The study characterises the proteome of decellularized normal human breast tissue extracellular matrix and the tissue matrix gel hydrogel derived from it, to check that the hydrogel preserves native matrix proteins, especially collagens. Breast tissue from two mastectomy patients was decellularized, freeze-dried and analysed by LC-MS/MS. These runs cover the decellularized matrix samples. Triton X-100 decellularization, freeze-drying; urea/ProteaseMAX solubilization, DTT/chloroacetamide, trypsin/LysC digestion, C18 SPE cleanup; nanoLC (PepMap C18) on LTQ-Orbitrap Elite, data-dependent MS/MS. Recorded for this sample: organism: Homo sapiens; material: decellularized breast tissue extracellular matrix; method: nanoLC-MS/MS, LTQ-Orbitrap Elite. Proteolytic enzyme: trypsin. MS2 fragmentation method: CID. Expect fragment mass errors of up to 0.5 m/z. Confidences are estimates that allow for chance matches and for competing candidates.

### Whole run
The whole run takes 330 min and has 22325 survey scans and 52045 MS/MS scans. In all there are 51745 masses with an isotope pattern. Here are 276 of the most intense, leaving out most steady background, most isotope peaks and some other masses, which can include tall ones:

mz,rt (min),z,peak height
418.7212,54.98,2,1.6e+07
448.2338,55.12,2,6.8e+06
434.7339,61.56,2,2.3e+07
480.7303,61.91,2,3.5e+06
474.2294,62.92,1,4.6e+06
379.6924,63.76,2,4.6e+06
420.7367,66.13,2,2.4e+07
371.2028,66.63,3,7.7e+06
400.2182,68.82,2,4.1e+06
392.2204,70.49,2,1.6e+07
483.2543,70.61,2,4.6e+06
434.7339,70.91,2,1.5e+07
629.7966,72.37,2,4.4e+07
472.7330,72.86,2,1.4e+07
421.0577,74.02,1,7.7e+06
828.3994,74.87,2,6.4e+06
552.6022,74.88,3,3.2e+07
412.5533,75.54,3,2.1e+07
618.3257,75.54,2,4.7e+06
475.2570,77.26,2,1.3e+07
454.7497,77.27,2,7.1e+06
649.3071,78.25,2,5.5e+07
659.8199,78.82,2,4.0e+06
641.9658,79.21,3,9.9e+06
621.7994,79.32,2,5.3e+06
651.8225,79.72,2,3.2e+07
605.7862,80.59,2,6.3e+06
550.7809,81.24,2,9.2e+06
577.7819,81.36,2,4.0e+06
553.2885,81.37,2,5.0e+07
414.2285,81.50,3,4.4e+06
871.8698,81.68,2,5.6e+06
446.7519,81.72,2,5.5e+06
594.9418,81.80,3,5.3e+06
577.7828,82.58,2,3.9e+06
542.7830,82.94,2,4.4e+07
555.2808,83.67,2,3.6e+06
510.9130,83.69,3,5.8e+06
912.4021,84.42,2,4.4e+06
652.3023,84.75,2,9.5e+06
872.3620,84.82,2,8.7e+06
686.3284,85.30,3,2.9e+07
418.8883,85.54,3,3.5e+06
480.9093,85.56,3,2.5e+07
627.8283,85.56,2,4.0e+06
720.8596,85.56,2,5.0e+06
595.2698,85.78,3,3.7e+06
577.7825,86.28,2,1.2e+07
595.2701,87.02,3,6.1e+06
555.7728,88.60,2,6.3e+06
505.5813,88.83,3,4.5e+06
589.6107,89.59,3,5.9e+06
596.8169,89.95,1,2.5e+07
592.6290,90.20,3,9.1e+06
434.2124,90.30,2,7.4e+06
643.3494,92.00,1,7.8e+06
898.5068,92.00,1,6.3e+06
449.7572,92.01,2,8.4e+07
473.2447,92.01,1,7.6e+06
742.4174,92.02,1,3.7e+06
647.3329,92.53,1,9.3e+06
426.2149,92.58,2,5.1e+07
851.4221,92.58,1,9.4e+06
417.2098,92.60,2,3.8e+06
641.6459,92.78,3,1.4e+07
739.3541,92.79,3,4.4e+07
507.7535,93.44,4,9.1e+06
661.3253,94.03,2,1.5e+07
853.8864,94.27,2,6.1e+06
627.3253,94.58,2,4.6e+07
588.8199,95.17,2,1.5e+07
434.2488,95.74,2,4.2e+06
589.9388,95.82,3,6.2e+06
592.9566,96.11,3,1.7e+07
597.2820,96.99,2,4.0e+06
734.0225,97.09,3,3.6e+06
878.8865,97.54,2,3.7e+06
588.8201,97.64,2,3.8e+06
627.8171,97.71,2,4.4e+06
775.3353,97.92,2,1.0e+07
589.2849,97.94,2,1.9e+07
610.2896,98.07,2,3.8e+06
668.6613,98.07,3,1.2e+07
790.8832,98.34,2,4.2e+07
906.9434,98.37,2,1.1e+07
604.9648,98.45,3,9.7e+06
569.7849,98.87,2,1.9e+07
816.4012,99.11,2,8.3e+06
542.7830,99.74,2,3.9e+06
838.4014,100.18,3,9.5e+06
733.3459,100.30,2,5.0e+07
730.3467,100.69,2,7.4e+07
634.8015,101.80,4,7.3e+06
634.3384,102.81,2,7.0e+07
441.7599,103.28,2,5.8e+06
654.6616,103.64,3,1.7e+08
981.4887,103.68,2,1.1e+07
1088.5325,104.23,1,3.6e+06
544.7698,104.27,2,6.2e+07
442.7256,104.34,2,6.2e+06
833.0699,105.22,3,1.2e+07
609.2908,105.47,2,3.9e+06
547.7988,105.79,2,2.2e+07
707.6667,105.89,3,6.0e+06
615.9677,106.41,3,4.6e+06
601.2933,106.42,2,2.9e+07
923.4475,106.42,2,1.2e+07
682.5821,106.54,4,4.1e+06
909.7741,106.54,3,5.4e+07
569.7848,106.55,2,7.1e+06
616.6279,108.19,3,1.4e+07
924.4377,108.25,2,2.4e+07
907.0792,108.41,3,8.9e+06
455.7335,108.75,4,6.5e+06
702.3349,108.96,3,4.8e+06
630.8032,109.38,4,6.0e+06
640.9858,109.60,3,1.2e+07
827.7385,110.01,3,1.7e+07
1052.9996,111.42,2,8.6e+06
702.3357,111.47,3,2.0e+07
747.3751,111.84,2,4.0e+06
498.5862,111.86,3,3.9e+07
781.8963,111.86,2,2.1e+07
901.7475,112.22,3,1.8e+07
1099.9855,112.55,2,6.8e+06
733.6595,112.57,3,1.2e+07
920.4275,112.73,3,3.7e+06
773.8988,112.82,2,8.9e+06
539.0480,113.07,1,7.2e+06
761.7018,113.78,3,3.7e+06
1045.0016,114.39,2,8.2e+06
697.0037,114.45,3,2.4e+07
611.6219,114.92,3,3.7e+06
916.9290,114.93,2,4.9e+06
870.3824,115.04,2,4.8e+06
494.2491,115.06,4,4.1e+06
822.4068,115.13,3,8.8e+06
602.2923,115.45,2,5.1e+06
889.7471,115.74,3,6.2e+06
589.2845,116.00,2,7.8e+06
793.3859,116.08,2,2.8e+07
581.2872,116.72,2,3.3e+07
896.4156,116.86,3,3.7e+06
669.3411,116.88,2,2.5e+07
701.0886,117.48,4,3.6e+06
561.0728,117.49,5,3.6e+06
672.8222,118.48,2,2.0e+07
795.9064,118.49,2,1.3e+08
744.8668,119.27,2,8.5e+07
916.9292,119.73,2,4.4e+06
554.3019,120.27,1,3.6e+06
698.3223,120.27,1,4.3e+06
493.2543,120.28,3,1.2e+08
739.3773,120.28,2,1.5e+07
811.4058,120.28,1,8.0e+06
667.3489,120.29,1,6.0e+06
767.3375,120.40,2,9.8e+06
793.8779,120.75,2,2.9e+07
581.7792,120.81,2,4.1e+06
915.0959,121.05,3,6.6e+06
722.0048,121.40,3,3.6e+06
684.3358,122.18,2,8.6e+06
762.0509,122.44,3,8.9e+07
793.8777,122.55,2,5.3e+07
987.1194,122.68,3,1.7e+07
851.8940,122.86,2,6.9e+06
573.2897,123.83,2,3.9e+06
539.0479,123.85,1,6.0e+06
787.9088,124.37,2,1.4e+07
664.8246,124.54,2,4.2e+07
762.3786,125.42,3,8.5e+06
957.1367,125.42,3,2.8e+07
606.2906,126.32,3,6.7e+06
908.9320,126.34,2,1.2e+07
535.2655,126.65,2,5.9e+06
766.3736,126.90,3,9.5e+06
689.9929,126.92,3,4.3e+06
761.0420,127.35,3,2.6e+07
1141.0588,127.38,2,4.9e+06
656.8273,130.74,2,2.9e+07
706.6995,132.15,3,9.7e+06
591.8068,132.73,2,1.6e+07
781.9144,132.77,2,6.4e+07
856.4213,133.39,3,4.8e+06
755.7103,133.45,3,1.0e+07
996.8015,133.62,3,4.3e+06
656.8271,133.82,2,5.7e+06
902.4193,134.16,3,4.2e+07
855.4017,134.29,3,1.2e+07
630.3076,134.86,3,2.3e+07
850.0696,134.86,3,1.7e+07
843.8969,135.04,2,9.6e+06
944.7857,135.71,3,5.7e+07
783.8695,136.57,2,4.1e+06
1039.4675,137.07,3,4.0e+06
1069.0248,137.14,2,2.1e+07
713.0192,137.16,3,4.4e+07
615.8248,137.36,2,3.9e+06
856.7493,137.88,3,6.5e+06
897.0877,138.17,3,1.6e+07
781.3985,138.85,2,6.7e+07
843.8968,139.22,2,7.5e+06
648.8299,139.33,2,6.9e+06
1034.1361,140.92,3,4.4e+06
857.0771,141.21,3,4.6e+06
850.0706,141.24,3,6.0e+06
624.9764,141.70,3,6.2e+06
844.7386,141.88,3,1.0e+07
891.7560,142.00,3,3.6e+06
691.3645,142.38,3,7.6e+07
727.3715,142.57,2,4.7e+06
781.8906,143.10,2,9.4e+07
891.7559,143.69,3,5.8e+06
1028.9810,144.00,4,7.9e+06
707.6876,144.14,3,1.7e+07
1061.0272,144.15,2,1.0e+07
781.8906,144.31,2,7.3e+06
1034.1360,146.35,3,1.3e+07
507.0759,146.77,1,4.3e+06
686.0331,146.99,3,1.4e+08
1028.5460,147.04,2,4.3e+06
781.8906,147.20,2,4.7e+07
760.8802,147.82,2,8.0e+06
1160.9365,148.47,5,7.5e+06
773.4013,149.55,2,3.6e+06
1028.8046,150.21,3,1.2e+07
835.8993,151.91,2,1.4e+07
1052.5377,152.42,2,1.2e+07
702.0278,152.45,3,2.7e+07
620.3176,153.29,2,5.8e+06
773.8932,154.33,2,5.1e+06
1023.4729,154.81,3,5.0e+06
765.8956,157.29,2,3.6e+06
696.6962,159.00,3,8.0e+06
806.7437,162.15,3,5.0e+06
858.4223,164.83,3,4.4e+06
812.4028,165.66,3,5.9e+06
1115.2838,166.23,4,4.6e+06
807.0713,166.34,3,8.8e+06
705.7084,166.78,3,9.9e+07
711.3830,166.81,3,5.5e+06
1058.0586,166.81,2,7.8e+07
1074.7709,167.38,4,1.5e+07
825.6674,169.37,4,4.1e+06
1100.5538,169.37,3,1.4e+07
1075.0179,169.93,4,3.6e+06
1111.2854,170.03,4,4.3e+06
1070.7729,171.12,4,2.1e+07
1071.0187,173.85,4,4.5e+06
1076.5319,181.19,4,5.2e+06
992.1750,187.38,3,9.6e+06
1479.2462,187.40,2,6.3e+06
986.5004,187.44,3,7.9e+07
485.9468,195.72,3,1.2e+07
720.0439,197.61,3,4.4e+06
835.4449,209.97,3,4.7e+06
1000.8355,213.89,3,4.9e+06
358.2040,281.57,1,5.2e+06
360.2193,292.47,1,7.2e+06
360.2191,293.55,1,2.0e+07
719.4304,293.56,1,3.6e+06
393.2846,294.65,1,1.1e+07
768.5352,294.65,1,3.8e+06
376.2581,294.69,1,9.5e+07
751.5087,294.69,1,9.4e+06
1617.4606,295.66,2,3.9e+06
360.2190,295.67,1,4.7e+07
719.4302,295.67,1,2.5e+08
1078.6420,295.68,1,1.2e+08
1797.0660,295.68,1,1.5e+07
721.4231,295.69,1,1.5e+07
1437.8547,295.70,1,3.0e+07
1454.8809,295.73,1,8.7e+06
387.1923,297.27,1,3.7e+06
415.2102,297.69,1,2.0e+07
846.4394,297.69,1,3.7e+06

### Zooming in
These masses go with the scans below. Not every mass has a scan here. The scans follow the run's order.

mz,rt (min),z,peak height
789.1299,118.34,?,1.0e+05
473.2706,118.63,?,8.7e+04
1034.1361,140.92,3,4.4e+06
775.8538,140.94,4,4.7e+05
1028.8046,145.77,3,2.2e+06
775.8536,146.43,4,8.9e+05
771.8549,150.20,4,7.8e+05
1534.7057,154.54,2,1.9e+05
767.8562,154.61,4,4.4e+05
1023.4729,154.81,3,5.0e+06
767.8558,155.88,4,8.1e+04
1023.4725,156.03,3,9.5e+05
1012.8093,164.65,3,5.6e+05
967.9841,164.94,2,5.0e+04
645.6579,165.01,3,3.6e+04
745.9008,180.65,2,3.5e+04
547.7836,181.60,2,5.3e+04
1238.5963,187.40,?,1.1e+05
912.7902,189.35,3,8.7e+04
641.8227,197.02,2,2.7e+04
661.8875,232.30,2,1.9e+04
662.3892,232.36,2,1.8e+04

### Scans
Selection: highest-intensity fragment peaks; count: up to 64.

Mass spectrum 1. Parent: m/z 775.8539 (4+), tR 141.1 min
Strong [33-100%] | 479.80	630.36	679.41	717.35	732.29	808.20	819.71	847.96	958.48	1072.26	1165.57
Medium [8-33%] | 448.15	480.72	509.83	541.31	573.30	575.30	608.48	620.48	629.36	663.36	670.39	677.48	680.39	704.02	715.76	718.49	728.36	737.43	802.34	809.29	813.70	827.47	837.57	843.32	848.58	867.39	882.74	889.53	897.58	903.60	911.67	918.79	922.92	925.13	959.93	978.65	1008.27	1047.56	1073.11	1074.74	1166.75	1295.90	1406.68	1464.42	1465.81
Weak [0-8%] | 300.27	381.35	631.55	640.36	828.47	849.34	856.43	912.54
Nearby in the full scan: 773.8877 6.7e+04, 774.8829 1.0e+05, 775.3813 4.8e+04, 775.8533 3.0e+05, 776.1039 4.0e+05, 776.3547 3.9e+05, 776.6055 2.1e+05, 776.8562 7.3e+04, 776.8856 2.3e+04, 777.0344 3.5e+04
Top hit: GLPGP(+15.99)P(+15.99)GAP(+15.99)GPQGFQGPPGEP(+15.99)GEP(+15.99)GASGPM(+15.99)GPR
How sure: very low, 20%
Alternatives: GLP(+15.99)GPP(+15.99)GAPGP(+15.99)QGFQGPPGEP(+15.99)GEP(+15.99)GASGPM(+15.99)GPR - very low, 5%
Explained peaks (best match):
mz,ion
573.30,y5
630.36,y6
717.35,y7
958.48,y10
479.80,y10++
629.36,y13++
819.71,y17++
847.96,y18++
1465.81,y31++
608.48,b7
679.41,b8
1406.68,b15
704.02,b15++
732.29,b16++
1072.26,b23++
827.47,y9-H2O
631.55,y6 13C
680.39,b8 13C
718.49,y7 13C

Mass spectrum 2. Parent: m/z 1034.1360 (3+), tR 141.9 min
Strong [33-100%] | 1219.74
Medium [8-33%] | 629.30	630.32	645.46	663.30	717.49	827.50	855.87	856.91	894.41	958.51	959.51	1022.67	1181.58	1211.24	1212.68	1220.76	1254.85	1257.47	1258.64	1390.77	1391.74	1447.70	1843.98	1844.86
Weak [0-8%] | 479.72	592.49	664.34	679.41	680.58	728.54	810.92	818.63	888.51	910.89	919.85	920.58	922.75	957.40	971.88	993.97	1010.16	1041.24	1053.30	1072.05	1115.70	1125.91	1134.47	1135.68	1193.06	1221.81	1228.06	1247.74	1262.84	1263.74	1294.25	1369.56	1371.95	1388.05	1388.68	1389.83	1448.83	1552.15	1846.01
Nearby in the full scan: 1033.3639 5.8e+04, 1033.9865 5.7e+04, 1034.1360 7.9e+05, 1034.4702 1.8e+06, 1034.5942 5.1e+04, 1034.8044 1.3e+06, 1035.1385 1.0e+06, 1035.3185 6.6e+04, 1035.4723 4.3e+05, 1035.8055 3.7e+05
Top hit: GLPGPP(+15.99)GAP(+15.99)GPQGFQGPP(+15.99)GEP(+15.99)GEP(+15.99)GASGPM(+15.99)GPR
How sure: very low, 10%
Alternatives: GLPGPP(+15.99)GAP(+15.99)GPQGFQGPP(+15.99)GEP(+15.99)GEP(+15.99)GASGP(+15.99)MGPR - very low, 10%; GLPGPP(+15.99)GAP(+15.99)GPQGFQGPP(+15.99)GEP(+15.99)GEP(+15.99)GASGPMGP(+15.99)R - very low, 10%
Explained peaks (best match):
mz,ion
717.49,y7
958.51,y10
479.72,y10++
1257.47,y13
629.30,y13++
827.50,y17++
855.87,y18++
919.85,y19++
1134.47,y23++
1219.74,y25++
1254.85,y26++
1388.68,y29++
592.49,b7
663.30,b8
1115.70,b13
1262.84,b14
1390.77,b15
1447.70,b16
1843.98,b20
922.75,b20++
1072.05,b23++
1369.56,y14-NH3
910.89,y19-H2O++
645.46,b8-H2O
664.34,b8 13C
959.51,y10 13C
1263.74,b14 13C
1391.74,b15 13C
1448.83,b16 13C
1844.86,b20 13C

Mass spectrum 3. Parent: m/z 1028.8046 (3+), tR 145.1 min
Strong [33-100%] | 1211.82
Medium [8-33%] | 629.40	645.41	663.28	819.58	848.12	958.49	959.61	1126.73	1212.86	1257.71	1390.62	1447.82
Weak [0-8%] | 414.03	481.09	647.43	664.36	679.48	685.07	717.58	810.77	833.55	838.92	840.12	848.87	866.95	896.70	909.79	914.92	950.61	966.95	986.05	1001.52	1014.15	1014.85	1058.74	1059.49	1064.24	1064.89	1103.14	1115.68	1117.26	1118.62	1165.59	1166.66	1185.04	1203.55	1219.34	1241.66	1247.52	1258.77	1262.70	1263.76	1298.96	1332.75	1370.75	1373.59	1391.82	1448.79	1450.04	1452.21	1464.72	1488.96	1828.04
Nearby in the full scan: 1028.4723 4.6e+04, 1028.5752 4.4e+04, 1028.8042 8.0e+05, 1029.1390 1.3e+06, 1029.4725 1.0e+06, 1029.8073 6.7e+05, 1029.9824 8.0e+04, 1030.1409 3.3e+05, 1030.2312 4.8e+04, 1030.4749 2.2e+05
Top hit: GLP(+15.99)GPPGAP(+15.99)GPQGFQGPPGEP(+15.99)GEP(+15.99)GASGPMGP(+15.99)R
How sure: very low, 10%
Alternatives: GLPGPP(+15.99)GAP(+15.99)GPQGFQGPPGEP(+15.99)GEP(+15.99)GASGPMGP(+15.99)R - very low, 10%; GLP(+15.99)GPPGAP(+15.99)GPQGFQGPPGEP(+15.99)GEP(+15.99)GASGPM(+15.99)GPR - very low, 5%; GLP(+15.99)GPPGAP(+15.99)GPQGFQGPPGEP(+15.99)GEP(+15.99)GASGP(+15.99)MGPR - very low, 5%
Explained peaks (best match):
mz,ion
717.58,y7
958.49,y10
1257.71,y13
629.40,y13++
819.58,y17++
848.12,y18++
1014.15,y21++
1126.73,y23++
1211.82,y25++
663.28,b8
833.55,b10
1058.74,b12
1115.68,b13
1262.70,b14
1390.62,b15
1447.82,b16
1828.04,b20
1064.24,b23++
1370.75,b30++
645.41,b8-H2O
664.36,b8 13C
959.61,y10 13C
1258.77,y13 13C
1263.76,b14 13C
1391.82,b15 13C
1448.79,b16 13C

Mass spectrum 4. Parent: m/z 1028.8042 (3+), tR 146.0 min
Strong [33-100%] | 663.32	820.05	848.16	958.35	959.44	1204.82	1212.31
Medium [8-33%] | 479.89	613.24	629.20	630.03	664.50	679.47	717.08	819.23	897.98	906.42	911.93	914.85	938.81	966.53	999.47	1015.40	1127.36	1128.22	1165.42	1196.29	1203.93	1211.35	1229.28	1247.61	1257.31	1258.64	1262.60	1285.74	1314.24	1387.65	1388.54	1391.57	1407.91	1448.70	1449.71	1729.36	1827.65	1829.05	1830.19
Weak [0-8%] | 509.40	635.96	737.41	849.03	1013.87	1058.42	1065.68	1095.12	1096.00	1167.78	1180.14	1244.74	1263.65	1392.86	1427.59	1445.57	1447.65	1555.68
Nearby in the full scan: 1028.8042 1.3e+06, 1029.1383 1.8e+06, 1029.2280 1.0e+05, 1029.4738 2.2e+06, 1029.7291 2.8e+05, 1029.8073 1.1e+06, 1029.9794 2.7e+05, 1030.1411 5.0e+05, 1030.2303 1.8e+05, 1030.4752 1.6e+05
Top hit: GLP(+15.99)GPPGAPGP(+15.99)QGFQGPPGEP(+15.99)GEP(+15.99)GASGPM(+15.99)GPR
How sure: very low, 10%
Alternatives: GLPGPP(+15.99)GAPGP(+15.99)QGFQGPPGEP(+15.99)GEP(+15.99)GASGPM(+15.99)GPR - very low, 10%; GLPGP(+15.99)PGAP(+15.99)GPQGFQGPPGEP(+15.99)GEP(+15.99)GASGPM(+15.99)GPR - very low, 10%
Explained peaks (best match):
mz,ion
630.03,y6
717.08,y7
958.35,y10
1257.31,y13
629.20,y13++
819.23,y17++
848.16,y18++
911.93,y19++
1013.87,y21++
1211.35,y25++
663.32,b8
1058.42,b12
1262.60,b14
1447.65,b16
1827.65,b20
914.85,b20++
999.47,b22++
613.24,y6-NH3
1127.36,y12-NH3
1448.70,y31-H2O++
664.50,b8 13C
1128.22,y12-NH3 13C
1263.65,b14 13C

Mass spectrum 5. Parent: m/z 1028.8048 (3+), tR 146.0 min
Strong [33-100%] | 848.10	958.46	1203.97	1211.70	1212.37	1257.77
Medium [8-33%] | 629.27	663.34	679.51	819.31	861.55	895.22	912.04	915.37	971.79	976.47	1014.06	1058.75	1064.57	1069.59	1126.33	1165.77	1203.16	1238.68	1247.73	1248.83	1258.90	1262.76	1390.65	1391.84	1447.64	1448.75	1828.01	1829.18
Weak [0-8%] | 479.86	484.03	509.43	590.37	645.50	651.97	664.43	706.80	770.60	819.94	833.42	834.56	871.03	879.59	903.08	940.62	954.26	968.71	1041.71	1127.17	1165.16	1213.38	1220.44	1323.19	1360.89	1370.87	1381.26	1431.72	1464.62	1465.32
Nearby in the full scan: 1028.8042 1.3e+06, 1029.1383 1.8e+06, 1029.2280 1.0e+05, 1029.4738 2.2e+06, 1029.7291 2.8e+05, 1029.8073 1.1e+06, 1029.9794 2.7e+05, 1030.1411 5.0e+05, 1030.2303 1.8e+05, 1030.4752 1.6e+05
Top hit: no confident match

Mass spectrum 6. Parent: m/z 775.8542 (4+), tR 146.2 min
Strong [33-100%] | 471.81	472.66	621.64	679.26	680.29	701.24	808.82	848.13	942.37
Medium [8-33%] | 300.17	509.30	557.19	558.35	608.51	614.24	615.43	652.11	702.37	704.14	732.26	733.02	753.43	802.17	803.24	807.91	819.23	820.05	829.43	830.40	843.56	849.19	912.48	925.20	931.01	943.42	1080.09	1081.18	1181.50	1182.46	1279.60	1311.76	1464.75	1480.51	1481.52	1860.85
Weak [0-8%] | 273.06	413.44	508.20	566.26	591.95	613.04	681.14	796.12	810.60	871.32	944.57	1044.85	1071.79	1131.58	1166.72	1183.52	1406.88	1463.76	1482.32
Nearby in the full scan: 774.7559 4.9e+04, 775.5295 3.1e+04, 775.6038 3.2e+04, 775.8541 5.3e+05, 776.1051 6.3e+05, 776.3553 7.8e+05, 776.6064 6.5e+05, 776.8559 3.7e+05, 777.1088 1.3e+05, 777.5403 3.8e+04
Top hit: GLP(+15.99)GPP(+15.99)GAP(+15.99)GPQGFQGP(+15.99)PGEP(+15.99)GEP(+15.99)GASGPMGPR
How sure: very low, 20%
Alternatives: GLPGP(+15.99)P(+15.99)GAP(+15.99)GPQGFQGPP(+15.99)GEP(+15.99)GEP(+15.99)GASGPMGPR - very low, 20%
Explained peaks (best match):
mz,ion
557.19,y5
614.24,y6
701.24,y7
829.43,y9
942.37,y10
471.81,y10++
621.64,y13++
819.23,y17++
848.13,y18++
679.26,b8
1131.58,b13
566.26,b13++
732.26,b16++
1080.09,b23++
558.35,y5 13C
615.43,y6 13C
680.29,b8 13C
702.37,y7 13C
943.42,y10 13C

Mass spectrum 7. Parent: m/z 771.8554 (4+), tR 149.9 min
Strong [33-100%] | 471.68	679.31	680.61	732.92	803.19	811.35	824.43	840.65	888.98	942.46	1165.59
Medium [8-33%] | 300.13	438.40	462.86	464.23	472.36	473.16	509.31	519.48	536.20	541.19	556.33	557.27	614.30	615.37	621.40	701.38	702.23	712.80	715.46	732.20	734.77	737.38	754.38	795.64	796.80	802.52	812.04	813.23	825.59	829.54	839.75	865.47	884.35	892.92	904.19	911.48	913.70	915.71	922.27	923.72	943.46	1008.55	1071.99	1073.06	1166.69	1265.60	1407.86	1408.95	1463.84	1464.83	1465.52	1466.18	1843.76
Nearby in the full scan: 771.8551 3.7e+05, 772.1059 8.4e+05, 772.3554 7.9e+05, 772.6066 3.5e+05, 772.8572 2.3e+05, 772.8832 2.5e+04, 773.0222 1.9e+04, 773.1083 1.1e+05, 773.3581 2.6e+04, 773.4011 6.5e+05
Top hit: GLP(+15.99)GPP(+15.99)GAP(+15.99)GPQGFQGPPGEP(+15.99)GEP(+15.99)GASGPMGPR
How sure: very low, 35%
Explained peaks:
mz,ion
557.27,y5
614.30,y6
701.38,y7
942.46,y10
471.68,y10++
536.20,y11++
621.40,y13++
811.35,y17++
839.75,y18++
904.19,y19++
438.40,b5
679.31,b8
1463.84,b16
732.20,b16++
1843.76,b20
922.27,b20++
1071.99,b23++
802.52,y17-H2O++
913.70,b20-H2O++
829.54,y9 or b18++
702.23,y7 13C
943.46,y10 13C

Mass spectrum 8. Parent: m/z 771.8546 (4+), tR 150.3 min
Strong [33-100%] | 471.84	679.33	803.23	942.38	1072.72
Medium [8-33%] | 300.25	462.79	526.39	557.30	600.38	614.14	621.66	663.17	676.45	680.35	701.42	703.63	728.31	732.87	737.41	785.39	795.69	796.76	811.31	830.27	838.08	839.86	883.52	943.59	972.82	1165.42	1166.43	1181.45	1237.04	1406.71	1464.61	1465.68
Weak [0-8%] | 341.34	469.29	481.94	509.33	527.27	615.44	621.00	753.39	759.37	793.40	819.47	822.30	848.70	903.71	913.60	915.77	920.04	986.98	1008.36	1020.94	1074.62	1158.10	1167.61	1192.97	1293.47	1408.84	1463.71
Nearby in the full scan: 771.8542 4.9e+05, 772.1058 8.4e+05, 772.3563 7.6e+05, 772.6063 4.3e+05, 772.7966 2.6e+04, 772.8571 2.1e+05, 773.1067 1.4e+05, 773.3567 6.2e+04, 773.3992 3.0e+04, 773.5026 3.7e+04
Top hit: GLP(+15.99)GP(+15.99)PGAP(+15.99)GPQGFQGPPGEP(+15.99)GEP(+15.99)GASGPMGPR
How sure: very low, 15%
Alternatives: GLPGP(+15.99)P(+15.99)GAP(+15.99)GPQGFQGPPGEP(+15.99)GEP(+15.99)GASGPMGPR - very low, 10%; GLP(+15.99)GPPGAP(+15.99)GP(+15.99)QGFQGPPGEP(+15.99)GEP(+15.99)GASGPMGPR - very low, 10%; GLPGPP(+15.99)GAP(+15.99)GP(+15.99)QGFQGPPGEP(+15.99)GEP(+15.99)GASGPMGPR - very low, 5%
Explained peaks (best match):
mz,ion
557.30,y5
614.14,y6
701.42,y7
942.38,y10
471.84,y10++
839.86,y18++
341.34,b4
679.33,b8
1074.62,b12
1406.71,b15
1463.71,b16
913.60,b20-H2O++
811.31,y17++ or y9-H2O
680.35,b8 13C

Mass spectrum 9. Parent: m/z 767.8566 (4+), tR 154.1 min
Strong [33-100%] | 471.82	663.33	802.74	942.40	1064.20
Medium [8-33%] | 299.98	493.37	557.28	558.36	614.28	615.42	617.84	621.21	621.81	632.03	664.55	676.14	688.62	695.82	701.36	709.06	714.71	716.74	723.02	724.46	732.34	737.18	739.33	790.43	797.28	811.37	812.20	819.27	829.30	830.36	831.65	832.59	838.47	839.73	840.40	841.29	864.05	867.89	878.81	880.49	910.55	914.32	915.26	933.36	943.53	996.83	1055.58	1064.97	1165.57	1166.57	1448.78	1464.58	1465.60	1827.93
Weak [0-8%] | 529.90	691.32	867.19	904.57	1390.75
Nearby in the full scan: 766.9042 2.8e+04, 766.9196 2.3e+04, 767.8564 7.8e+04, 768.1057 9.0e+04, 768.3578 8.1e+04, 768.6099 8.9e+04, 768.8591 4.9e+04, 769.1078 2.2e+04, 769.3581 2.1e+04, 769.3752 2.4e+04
Top hit: GLP(+15.99)GPPGAP(+15.99)GPQGFQGPPGEP(+15.99)GEP(+15.99)GASGPMGPR
How sure: very low, 30%
Explained peaks:
mz,ion
557.28,y5
614.28,y6
701.36,y7
829.30,y9
942.40,y10
471.82,y10++
621.21,y13++
839.73,y18++
663.33,b8
529.90,b12++
632.03,b14++
1390.75,b15
724.46,b16++
1827.93,b20
914.32,b20++
1064.20,b23++
802.74,y17-H2O++ or y17-NH3++
811.37,y17++ or y9-H2O
558.36,y5 13C
943.53,y10 13C

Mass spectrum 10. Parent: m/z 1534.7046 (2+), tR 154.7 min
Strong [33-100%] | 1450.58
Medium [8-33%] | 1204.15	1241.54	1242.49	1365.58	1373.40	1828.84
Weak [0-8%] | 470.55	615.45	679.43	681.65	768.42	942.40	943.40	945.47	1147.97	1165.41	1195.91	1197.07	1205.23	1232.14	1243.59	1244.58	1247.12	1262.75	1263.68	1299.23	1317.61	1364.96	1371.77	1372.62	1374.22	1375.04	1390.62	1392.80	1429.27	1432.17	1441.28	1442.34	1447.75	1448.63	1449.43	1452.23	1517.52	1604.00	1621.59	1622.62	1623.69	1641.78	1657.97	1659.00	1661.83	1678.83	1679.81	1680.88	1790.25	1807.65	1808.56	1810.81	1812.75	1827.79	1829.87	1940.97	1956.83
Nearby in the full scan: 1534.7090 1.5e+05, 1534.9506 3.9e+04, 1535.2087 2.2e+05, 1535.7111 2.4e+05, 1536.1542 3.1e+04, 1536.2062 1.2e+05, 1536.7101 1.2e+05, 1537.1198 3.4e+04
Top hit: GLP(+15.99)GPP(+15.99)GAPGPQGFQGPPGEP(+15.99)GEP(+15.99)GASGPMGPR
How sure: very low, 30%
Explained peaks:
mz,ion
942.40,y10
1241.54,y13
1621.59,y17
1678.83,y18
1195.91,y25++
1364.96,y29++
1661.83,y18-NH3
1373.40,b15-NH3
943.40,y10 13C
1242.49,y13 13C
1374.22,b15-NH3 13C

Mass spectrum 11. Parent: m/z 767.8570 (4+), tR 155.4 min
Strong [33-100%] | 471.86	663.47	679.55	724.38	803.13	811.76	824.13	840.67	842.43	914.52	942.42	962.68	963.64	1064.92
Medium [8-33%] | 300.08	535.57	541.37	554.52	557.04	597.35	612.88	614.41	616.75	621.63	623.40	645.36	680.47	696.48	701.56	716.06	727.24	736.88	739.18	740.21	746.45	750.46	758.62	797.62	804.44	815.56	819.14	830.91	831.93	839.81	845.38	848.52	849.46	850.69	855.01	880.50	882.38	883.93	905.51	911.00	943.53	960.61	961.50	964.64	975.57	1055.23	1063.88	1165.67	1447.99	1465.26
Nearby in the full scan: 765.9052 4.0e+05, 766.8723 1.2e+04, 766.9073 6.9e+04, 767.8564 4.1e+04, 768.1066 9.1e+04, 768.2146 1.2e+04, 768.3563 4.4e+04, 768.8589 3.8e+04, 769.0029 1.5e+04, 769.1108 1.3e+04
Top hit: GLPGPP(+15.99)GAP(+15.99)GPQGFQGPPGEP(+15.99)GEP(+15.99)GASGPMGPR
How sure: very low, 30%
Explained peaks:
mz,ion
614.41,y6
701.56,y7
942.42,y10
471.86,y10++
811.76,y17++
839.81,y18++
663.47,b8
724.38,b16++
914.52,b20++
1447.99,b32++
597.35,y6-NH3
645.36,b8-H2O
905.51,b20-H2O++
1055.23,b23-H2O++
943.53,y10 13C

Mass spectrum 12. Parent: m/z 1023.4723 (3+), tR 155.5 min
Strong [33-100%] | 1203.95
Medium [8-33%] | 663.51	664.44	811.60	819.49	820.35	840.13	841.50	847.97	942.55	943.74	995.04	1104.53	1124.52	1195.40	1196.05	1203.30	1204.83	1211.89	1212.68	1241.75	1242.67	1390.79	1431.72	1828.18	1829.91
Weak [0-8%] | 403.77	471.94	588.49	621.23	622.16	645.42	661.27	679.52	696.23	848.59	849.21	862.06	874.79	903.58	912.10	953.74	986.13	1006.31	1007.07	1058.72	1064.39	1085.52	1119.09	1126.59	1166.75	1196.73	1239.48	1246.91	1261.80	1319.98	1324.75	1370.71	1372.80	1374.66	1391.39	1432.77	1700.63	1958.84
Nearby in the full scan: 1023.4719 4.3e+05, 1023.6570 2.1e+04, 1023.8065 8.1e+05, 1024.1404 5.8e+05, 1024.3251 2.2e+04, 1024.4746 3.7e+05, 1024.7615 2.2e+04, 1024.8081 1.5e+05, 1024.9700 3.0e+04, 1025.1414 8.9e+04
Top hit: unknown

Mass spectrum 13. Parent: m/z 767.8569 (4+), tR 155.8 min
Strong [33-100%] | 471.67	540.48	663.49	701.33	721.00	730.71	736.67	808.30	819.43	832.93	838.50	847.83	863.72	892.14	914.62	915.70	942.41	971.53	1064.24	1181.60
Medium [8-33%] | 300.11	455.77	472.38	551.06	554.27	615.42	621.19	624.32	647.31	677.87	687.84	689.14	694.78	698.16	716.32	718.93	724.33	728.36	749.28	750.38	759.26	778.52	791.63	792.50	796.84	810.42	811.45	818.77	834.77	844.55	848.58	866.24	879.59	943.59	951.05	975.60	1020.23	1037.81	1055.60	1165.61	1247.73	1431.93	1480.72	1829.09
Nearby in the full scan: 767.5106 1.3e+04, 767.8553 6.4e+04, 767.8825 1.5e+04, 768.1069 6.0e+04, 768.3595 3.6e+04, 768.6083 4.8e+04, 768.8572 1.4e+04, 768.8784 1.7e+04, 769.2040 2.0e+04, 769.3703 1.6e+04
Top hit: GLPGPPGAP(+15.99)GPQGFQGPP(+15.99)GEP(+15.99)GEP(+15.99)GASGPMGPR
How sure: very low, 30%
Explained peaks:
mz,ion
701.33,y7
942.41,y10
471.67,y10++
621.19,y13++
819.43,y17++
847.83,y18++
647.31,b8
687.84,b15++
1431.93,b16
716.32,b16++
1064.24,b23++
811.45,y9-H2O
810.42,y17-H2O++
914.62,b20++ or b11
943.59,y10 13C

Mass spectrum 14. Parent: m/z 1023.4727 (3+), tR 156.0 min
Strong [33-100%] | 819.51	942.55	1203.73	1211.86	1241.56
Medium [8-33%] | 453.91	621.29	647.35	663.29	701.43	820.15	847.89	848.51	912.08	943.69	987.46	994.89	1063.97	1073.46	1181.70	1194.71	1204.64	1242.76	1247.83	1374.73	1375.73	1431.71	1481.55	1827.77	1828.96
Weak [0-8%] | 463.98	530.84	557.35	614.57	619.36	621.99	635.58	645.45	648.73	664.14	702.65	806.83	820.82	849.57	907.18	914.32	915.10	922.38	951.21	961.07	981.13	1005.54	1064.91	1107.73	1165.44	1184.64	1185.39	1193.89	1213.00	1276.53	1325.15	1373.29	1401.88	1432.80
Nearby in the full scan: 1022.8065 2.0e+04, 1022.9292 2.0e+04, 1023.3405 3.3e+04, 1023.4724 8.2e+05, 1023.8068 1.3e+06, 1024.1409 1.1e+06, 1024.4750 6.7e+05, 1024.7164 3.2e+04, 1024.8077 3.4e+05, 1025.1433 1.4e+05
Top hit: GLPGPPGAP(+15.99)GPQGFQGPP(+15.99)GEP(+15.99)GEP(+15.99)GASGPMGPR
How sure: very low, 25%
Alternatives: GLP(+15.99)GPPGAPGPQGFQGP(+15.99)PGEP(+15.99)GEP(+15.99)GASGPMGPR - very low, 5%; GLPGPP(+15.99)GAPGPQGFQGP(+15.99)PGEP(+15.99)GEP(+15.99)GASGPMGPR - very low, 5%
Explained peaks (best match):
mz,ion
557.35,y5
701.43,y7
942.55,y10
1241.56,y13
621.29,y13++
819.51,y17++
847.89,y18++
912.08,y19++
1211.86,y25++
647.35,b8
1374.73,b15
1431.71,b16
1827.77,b20
1063.97,b23++
1184.64,b26++
1247.83,b28-H2O++
619.36,a8
943.69,y10 13C
1375.73,b15 13C
1432.80,b16 13C
1828.96,b20 13C

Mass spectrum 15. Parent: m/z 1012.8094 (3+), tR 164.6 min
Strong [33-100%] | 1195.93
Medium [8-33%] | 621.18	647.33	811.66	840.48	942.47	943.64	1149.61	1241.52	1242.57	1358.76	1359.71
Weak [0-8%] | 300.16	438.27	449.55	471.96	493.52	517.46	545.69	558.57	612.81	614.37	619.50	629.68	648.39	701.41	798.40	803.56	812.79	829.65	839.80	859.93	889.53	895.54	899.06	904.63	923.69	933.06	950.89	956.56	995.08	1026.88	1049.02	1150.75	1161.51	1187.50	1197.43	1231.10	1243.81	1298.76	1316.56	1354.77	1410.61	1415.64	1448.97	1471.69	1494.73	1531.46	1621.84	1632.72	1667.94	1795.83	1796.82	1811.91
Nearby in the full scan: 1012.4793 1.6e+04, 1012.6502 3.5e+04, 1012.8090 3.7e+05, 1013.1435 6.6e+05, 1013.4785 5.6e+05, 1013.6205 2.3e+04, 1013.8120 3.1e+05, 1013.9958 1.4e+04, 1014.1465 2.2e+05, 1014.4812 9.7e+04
Top hit: GLPGPPGAPGPQGFQGPPGEP(+15.99)GEP(+15.99)GASGPMGPR
How sure: low, 40%
Explained peaks:
mz,ion
614.37,y6
701.41,y7
829.65,y9
942.47,y10
471.96,y10++
1241.52,y13
621.18,y13++
1621.84,y17
811.66,y17++
839.80,y18++
1195.93,y25++
1231.10,y26++
647.33,b8
1358.76,b15
1415.64,b16
1795.83,b20
1410.61,y15-NH3
889.53,b20-H2O++
648.39,b8 13C
943.64,y10 13C
1242.57,y13 13C
1359.71,b15 13C

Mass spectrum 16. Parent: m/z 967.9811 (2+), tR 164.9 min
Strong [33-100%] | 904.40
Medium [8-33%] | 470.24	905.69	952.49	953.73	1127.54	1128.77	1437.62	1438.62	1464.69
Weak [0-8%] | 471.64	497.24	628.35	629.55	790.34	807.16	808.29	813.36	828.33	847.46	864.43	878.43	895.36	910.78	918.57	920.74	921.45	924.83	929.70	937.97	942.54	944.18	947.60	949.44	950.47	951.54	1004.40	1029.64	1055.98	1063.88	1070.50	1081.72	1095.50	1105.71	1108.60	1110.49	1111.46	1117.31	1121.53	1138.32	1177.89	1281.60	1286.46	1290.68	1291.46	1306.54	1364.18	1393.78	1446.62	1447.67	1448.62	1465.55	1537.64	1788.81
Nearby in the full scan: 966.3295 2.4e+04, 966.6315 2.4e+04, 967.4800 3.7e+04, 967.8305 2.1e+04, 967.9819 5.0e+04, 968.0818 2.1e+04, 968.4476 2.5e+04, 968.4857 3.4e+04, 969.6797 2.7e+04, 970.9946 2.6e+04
Top hit: NPDAVFYGGAEGQSAPLLK with an M+1 precursor
How sure: high, 99%
Explained peaks:
mz,ion
470.24,y4
628.35,y6
813.36,y8
942.54,y9
1070.50,y11
1127.54,y12
1290.68,y13
1437.62,y14
497.24,b5
807.16,b7
864.43,b8
921.45,b9
1121.53,b11
1306.54,b13
1464.69,b15
1110.49,y12-NH3
790.34,b7-NH3
847.46,b8-NH3
904.40,b9-NH3
1446.62,b15-H2O
1447.67,b15-NH3
808.29,b7 13C
1438.62,y14 13C
1448.62,b15-NH3 13C
1465.55,b15 13C

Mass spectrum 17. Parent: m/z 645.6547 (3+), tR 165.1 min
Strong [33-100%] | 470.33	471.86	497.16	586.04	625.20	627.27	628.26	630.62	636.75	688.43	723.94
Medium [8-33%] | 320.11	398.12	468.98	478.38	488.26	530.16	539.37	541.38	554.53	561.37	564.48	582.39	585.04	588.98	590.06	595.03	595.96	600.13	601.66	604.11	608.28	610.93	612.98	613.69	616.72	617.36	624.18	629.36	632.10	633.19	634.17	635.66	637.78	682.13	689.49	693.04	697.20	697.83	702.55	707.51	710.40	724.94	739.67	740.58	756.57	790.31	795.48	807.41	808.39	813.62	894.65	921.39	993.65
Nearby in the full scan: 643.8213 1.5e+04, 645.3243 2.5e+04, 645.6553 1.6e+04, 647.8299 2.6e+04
Top hit: NPDAVFYGGAEGQSAPLLK with an M+1 precursor
How sure: fairly high, 85%
Alternatives: N(+0.98)PDAVFYGGAEGQSAPLLK - very low, 5%
Explained peaks (best match):
mz,ion
470.33,y4
541.38,y5
628.26,y6
756.57,y7
813.62,y8
471.86,y9++
564.48,y12++
398.12,b4
497.16,b5
807.41,b7
921.39,b9
561.37,b11++
697.20,b14++
894.65,b18++
627.27,b6-NH3
790.31,b7-NH3
688.43,b14-H2O++
723.94,b15-H2O++
795.48,y8-H2O or y16-H2O++
629.36,y6 13C

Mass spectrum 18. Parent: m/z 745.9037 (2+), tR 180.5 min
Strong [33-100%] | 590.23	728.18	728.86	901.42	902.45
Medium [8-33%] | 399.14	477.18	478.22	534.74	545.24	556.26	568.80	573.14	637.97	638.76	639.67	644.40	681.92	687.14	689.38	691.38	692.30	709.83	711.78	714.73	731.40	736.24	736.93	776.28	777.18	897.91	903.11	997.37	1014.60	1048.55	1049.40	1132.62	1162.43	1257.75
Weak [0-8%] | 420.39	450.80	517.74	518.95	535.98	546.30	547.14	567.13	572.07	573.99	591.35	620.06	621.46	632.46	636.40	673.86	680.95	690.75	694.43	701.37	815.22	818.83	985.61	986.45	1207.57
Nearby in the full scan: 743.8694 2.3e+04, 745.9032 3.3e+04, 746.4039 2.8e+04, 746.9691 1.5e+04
Top hit: ITNNFPITIGWSK
How sure: high, 99%
Explained peaks:
mz,ion
477.18,y4
691.38,y6
901.42,y8
1048.55,y9
1162.43,y10
638.76,y11++
689.38,y12++
687.14,b6
1014.60,b9
1257.75,b11
573.14,b5-NH3
986.45,a9
590.23,y5 or b5
736.93,p-H2O++
478.22,y4 13C
573.99,b5-NH3 13C
692.30,y6 13C
902.45,y8 13C
1049.40,y9 13C

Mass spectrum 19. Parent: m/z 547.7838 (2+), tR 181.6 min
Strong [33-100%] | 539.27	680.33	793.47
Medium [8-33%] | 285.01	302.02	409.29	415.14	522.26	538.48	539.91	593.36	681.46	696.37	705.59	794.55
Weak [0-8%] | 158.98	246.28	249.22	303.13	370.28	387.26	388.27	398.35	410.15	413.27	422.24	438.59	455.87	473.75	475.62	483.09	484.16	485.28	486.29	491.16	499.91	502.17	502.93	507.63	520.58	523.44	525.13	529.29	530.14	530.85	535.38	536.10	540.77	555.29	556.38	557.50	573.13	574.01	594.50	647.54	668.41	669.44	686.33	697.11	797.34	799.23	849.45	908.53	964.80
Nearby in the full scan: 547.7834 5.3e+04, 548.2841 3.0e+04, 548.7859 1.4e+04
Top hit: WDLSALYAR
How sure: high, 99%
Explained peaks:
mz,ion
246.28,y2
409.29,y3
522.26,y4
593.36,y5
680.33,y6
793.47,y7
908.53,y8
302.02,b2
415.14,b3
502.17,b4
573.13,b5
686.33,b6
849.45,b7
484.16,b4-H2O
555.29,b5-H2O
387.26,a3
538.48,p-H2O++
410.15,y3 13C
523.44,y4 13C
594.50,y5 13C
681.46,y6 13C
794.55,y7 13C

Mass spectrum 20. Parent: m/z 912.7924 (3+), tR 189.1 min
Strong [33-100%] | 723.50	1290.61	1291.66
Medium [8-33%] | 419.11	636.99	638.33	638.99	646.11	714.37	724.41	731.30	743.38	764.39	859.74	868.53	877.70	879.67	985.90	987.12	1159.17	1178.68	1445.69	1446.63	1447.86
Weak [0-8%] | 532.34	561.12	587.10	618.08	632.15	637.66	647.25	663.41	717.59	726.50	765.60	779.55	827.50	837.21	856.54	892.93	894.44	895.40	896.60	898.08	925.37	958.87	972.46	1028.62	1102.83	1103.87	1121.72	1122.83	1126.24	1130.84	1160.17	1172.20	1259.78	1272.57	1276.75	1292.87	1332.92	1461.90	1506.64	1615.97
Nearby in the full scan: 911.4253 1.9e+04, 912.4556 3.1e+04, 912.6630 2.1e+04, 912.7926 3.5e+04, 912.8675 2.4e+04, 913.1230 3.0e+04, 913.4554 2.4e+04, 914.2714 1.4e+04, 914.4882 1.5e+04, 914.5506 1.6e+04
Top hit: no reliable match

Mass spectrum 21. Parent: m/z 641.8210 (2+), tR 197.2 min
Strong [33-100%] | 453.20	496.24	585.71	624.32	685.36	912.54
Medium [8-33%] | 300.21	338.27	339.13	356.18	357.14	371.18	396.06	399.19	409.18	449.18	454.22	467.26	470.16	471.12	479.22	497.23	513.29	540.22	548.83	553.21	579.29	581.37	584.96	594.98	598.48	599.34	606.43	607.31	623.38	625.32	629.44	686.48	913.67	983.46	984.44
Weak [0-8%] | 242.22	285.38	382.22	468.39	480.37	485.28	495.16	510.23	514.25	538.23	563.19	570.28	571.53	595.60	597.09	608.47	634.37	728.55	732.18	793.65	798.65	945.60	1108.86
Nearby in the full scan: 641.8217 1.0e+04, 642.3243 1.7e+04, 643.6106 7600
Top hit: DALANIFEAYR
How sure: high, 99%
Explained peaks:
mz,ion
338.27,y2
409.18,y3
538.23,y4
685.36,y5
798.65,y6
912.54,y7
983.46,y8
548.83,y9++
300.21,b3
371.18,b4
485.28,b5
598.48,b6
945.60,b9
467.26,b5-H2O
581.37,b6-NH3
728.55,b7-NH3
570.28,a6
599.34,b6 13C
686.48,y5 13C
913.67,y7 13C
984.44,y8 13C

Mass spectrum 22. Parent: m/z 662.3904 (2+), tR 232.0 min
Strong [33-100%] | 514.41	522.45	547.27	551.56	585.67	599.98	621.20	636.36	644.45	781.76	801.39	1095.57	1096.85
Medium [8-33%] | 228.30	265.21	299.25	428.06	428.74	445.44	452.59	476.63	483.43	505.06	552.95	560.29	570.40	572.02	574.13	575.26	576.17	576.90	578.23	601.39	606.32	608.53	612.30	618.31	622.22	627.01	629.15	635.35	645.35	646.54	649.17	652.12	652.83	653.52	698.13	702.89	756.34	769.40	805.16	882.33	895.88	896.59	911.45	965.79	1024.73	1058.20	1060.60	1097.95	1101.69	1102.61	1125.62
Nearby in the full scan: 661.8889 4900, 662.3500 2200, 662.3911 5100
Top hit: NIAEFIIYIVK with an M+1 precursor
How sure: fairly high, 95%
Explained peaks:
mz,ion
522.45,y4
635.35,y5
1024.73,y8
1095.57,y9
228.30,b2
299.25,b3
428.06,b4
575.26,b5
801.39,b7
1060.60,b9-NH3
652.83,p-H2O++

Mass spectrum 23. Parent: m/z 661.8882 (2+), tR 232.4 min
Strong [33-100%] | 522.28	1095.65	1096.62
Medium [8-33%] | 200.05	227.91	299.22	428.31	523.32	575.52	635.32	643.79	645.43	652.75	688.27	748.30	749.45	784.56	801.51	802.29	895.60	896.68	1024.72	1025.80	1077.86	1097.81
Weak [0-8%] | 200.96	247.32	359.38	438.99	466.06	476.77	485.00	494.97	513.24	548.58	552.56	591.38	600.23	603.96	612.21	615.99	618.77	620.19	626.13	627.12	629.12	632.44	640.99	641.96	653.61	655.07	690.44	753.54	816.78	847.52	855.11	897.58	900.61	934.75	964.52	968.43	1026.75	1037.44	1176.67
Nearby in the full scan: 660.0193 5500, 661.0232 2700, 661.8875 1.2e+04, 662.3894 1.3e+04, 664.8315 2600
Top hit: NIAEFIIYIVK
How sure: high, 99%
Explained peaks:
mz,ion
359.38,y3
522.28,y4
635.32,y5
748.30,y6
895.60,y7
1024.72,y8
1095.65,y9
548.58,y9++
299.22,b3
428.31,b4
575.52,b5
688.27,b6
801.51,b7
964.52,b8
1176.67,b10
784.56,b7-NH3
200.05,a2
1077.86,b9 or y9-H2O
652.75,p-H2O++
523.32,y4 13C
896.68,y7 13C
1096.62,y9 13C

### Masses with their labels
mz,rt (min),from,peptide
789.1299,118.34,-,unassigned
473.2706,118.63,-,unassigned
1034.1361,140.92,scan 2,GLPGPP(+15.99)GAP(+15.99)GPQGFQGPP(+15.99)GEP(+15.99)GEP(+15.99)GASGPM(+15.99)GPR (only a guess)
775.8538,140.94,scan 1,GLPGP(+15.99)P(+15.99)GAP(+15.99)GPQGFQGPPGEP(+15.99)GEP(+15.99)GASGPM(+15.99)GPR (only a guess)
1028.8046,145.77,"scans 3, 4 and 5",GLP(+15.99)GPPGAP(+15.99)GPQGFQGPPGEP(+15.99)GEP(+15.99)GASGPMGP(+15.99)R (only a guess)
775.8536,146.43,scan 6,GLP(+15.99)GPP(+15.99)GAP(+15.99)GPQGFQGP(+15.99)PGEP(+15.99)GEP(+15.99)GASGPMGPR (only a guess)
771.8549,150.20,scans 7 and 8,GLP(+15.99)GPP(+15.99)GAP(+15.99)GPQGFQGPPGEP(+15.99)GEP(+15.99)GASGPMGPR (only a guess)
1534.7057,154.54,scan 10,GLP(+15.99)GPP(+15.99)GAPGPQGFQGPPGEP(+15.99)GEP(+15.99)GASGPMGPR (only a guess)
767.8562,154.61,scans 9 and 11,GLP(+15.99)GPPGAP(+15.99)GPQGFQGPPGEP(+15.99)GEP(+15.99)GASGPMGPR (only a guess)
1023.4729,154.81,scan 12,unassigned
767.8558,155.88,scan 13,GLPGPPGAP(+15.99)GPQGFQGPP(+15.99)GEP(+15.99)GEP(+15.99)GASGPMGPR (only a guess)
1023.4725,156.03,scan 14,GLPGPPGAP(+15.99)GPQGFQGPP(+15.99)GEP(+15.99)GEP(+15.99)GASGPMGPR (only a guess)
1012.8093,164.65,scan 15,GLPGPPGAPGPQGFQGPPGEP(+15.99)GEP(+15.99)GASGPMGPR (only a guess)
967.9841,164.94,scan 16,NPDAVFYGGAEGQSAPLLK with an M+1 precursor
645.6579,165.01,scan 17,NPDAVFYGGAEGQSAPLLK with an M+1 precursor
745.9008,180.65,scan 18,ITNNFPITIGWSK
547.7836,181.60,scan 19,WDLSALYAR
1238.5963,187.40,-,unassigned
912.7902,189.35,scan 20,unassigned
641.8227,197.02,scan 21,DALANIFEAYR
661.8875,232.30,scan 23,NIAEFIIYIVK
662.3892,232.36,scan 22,NIAEFIIYIVK with an M+1 precursor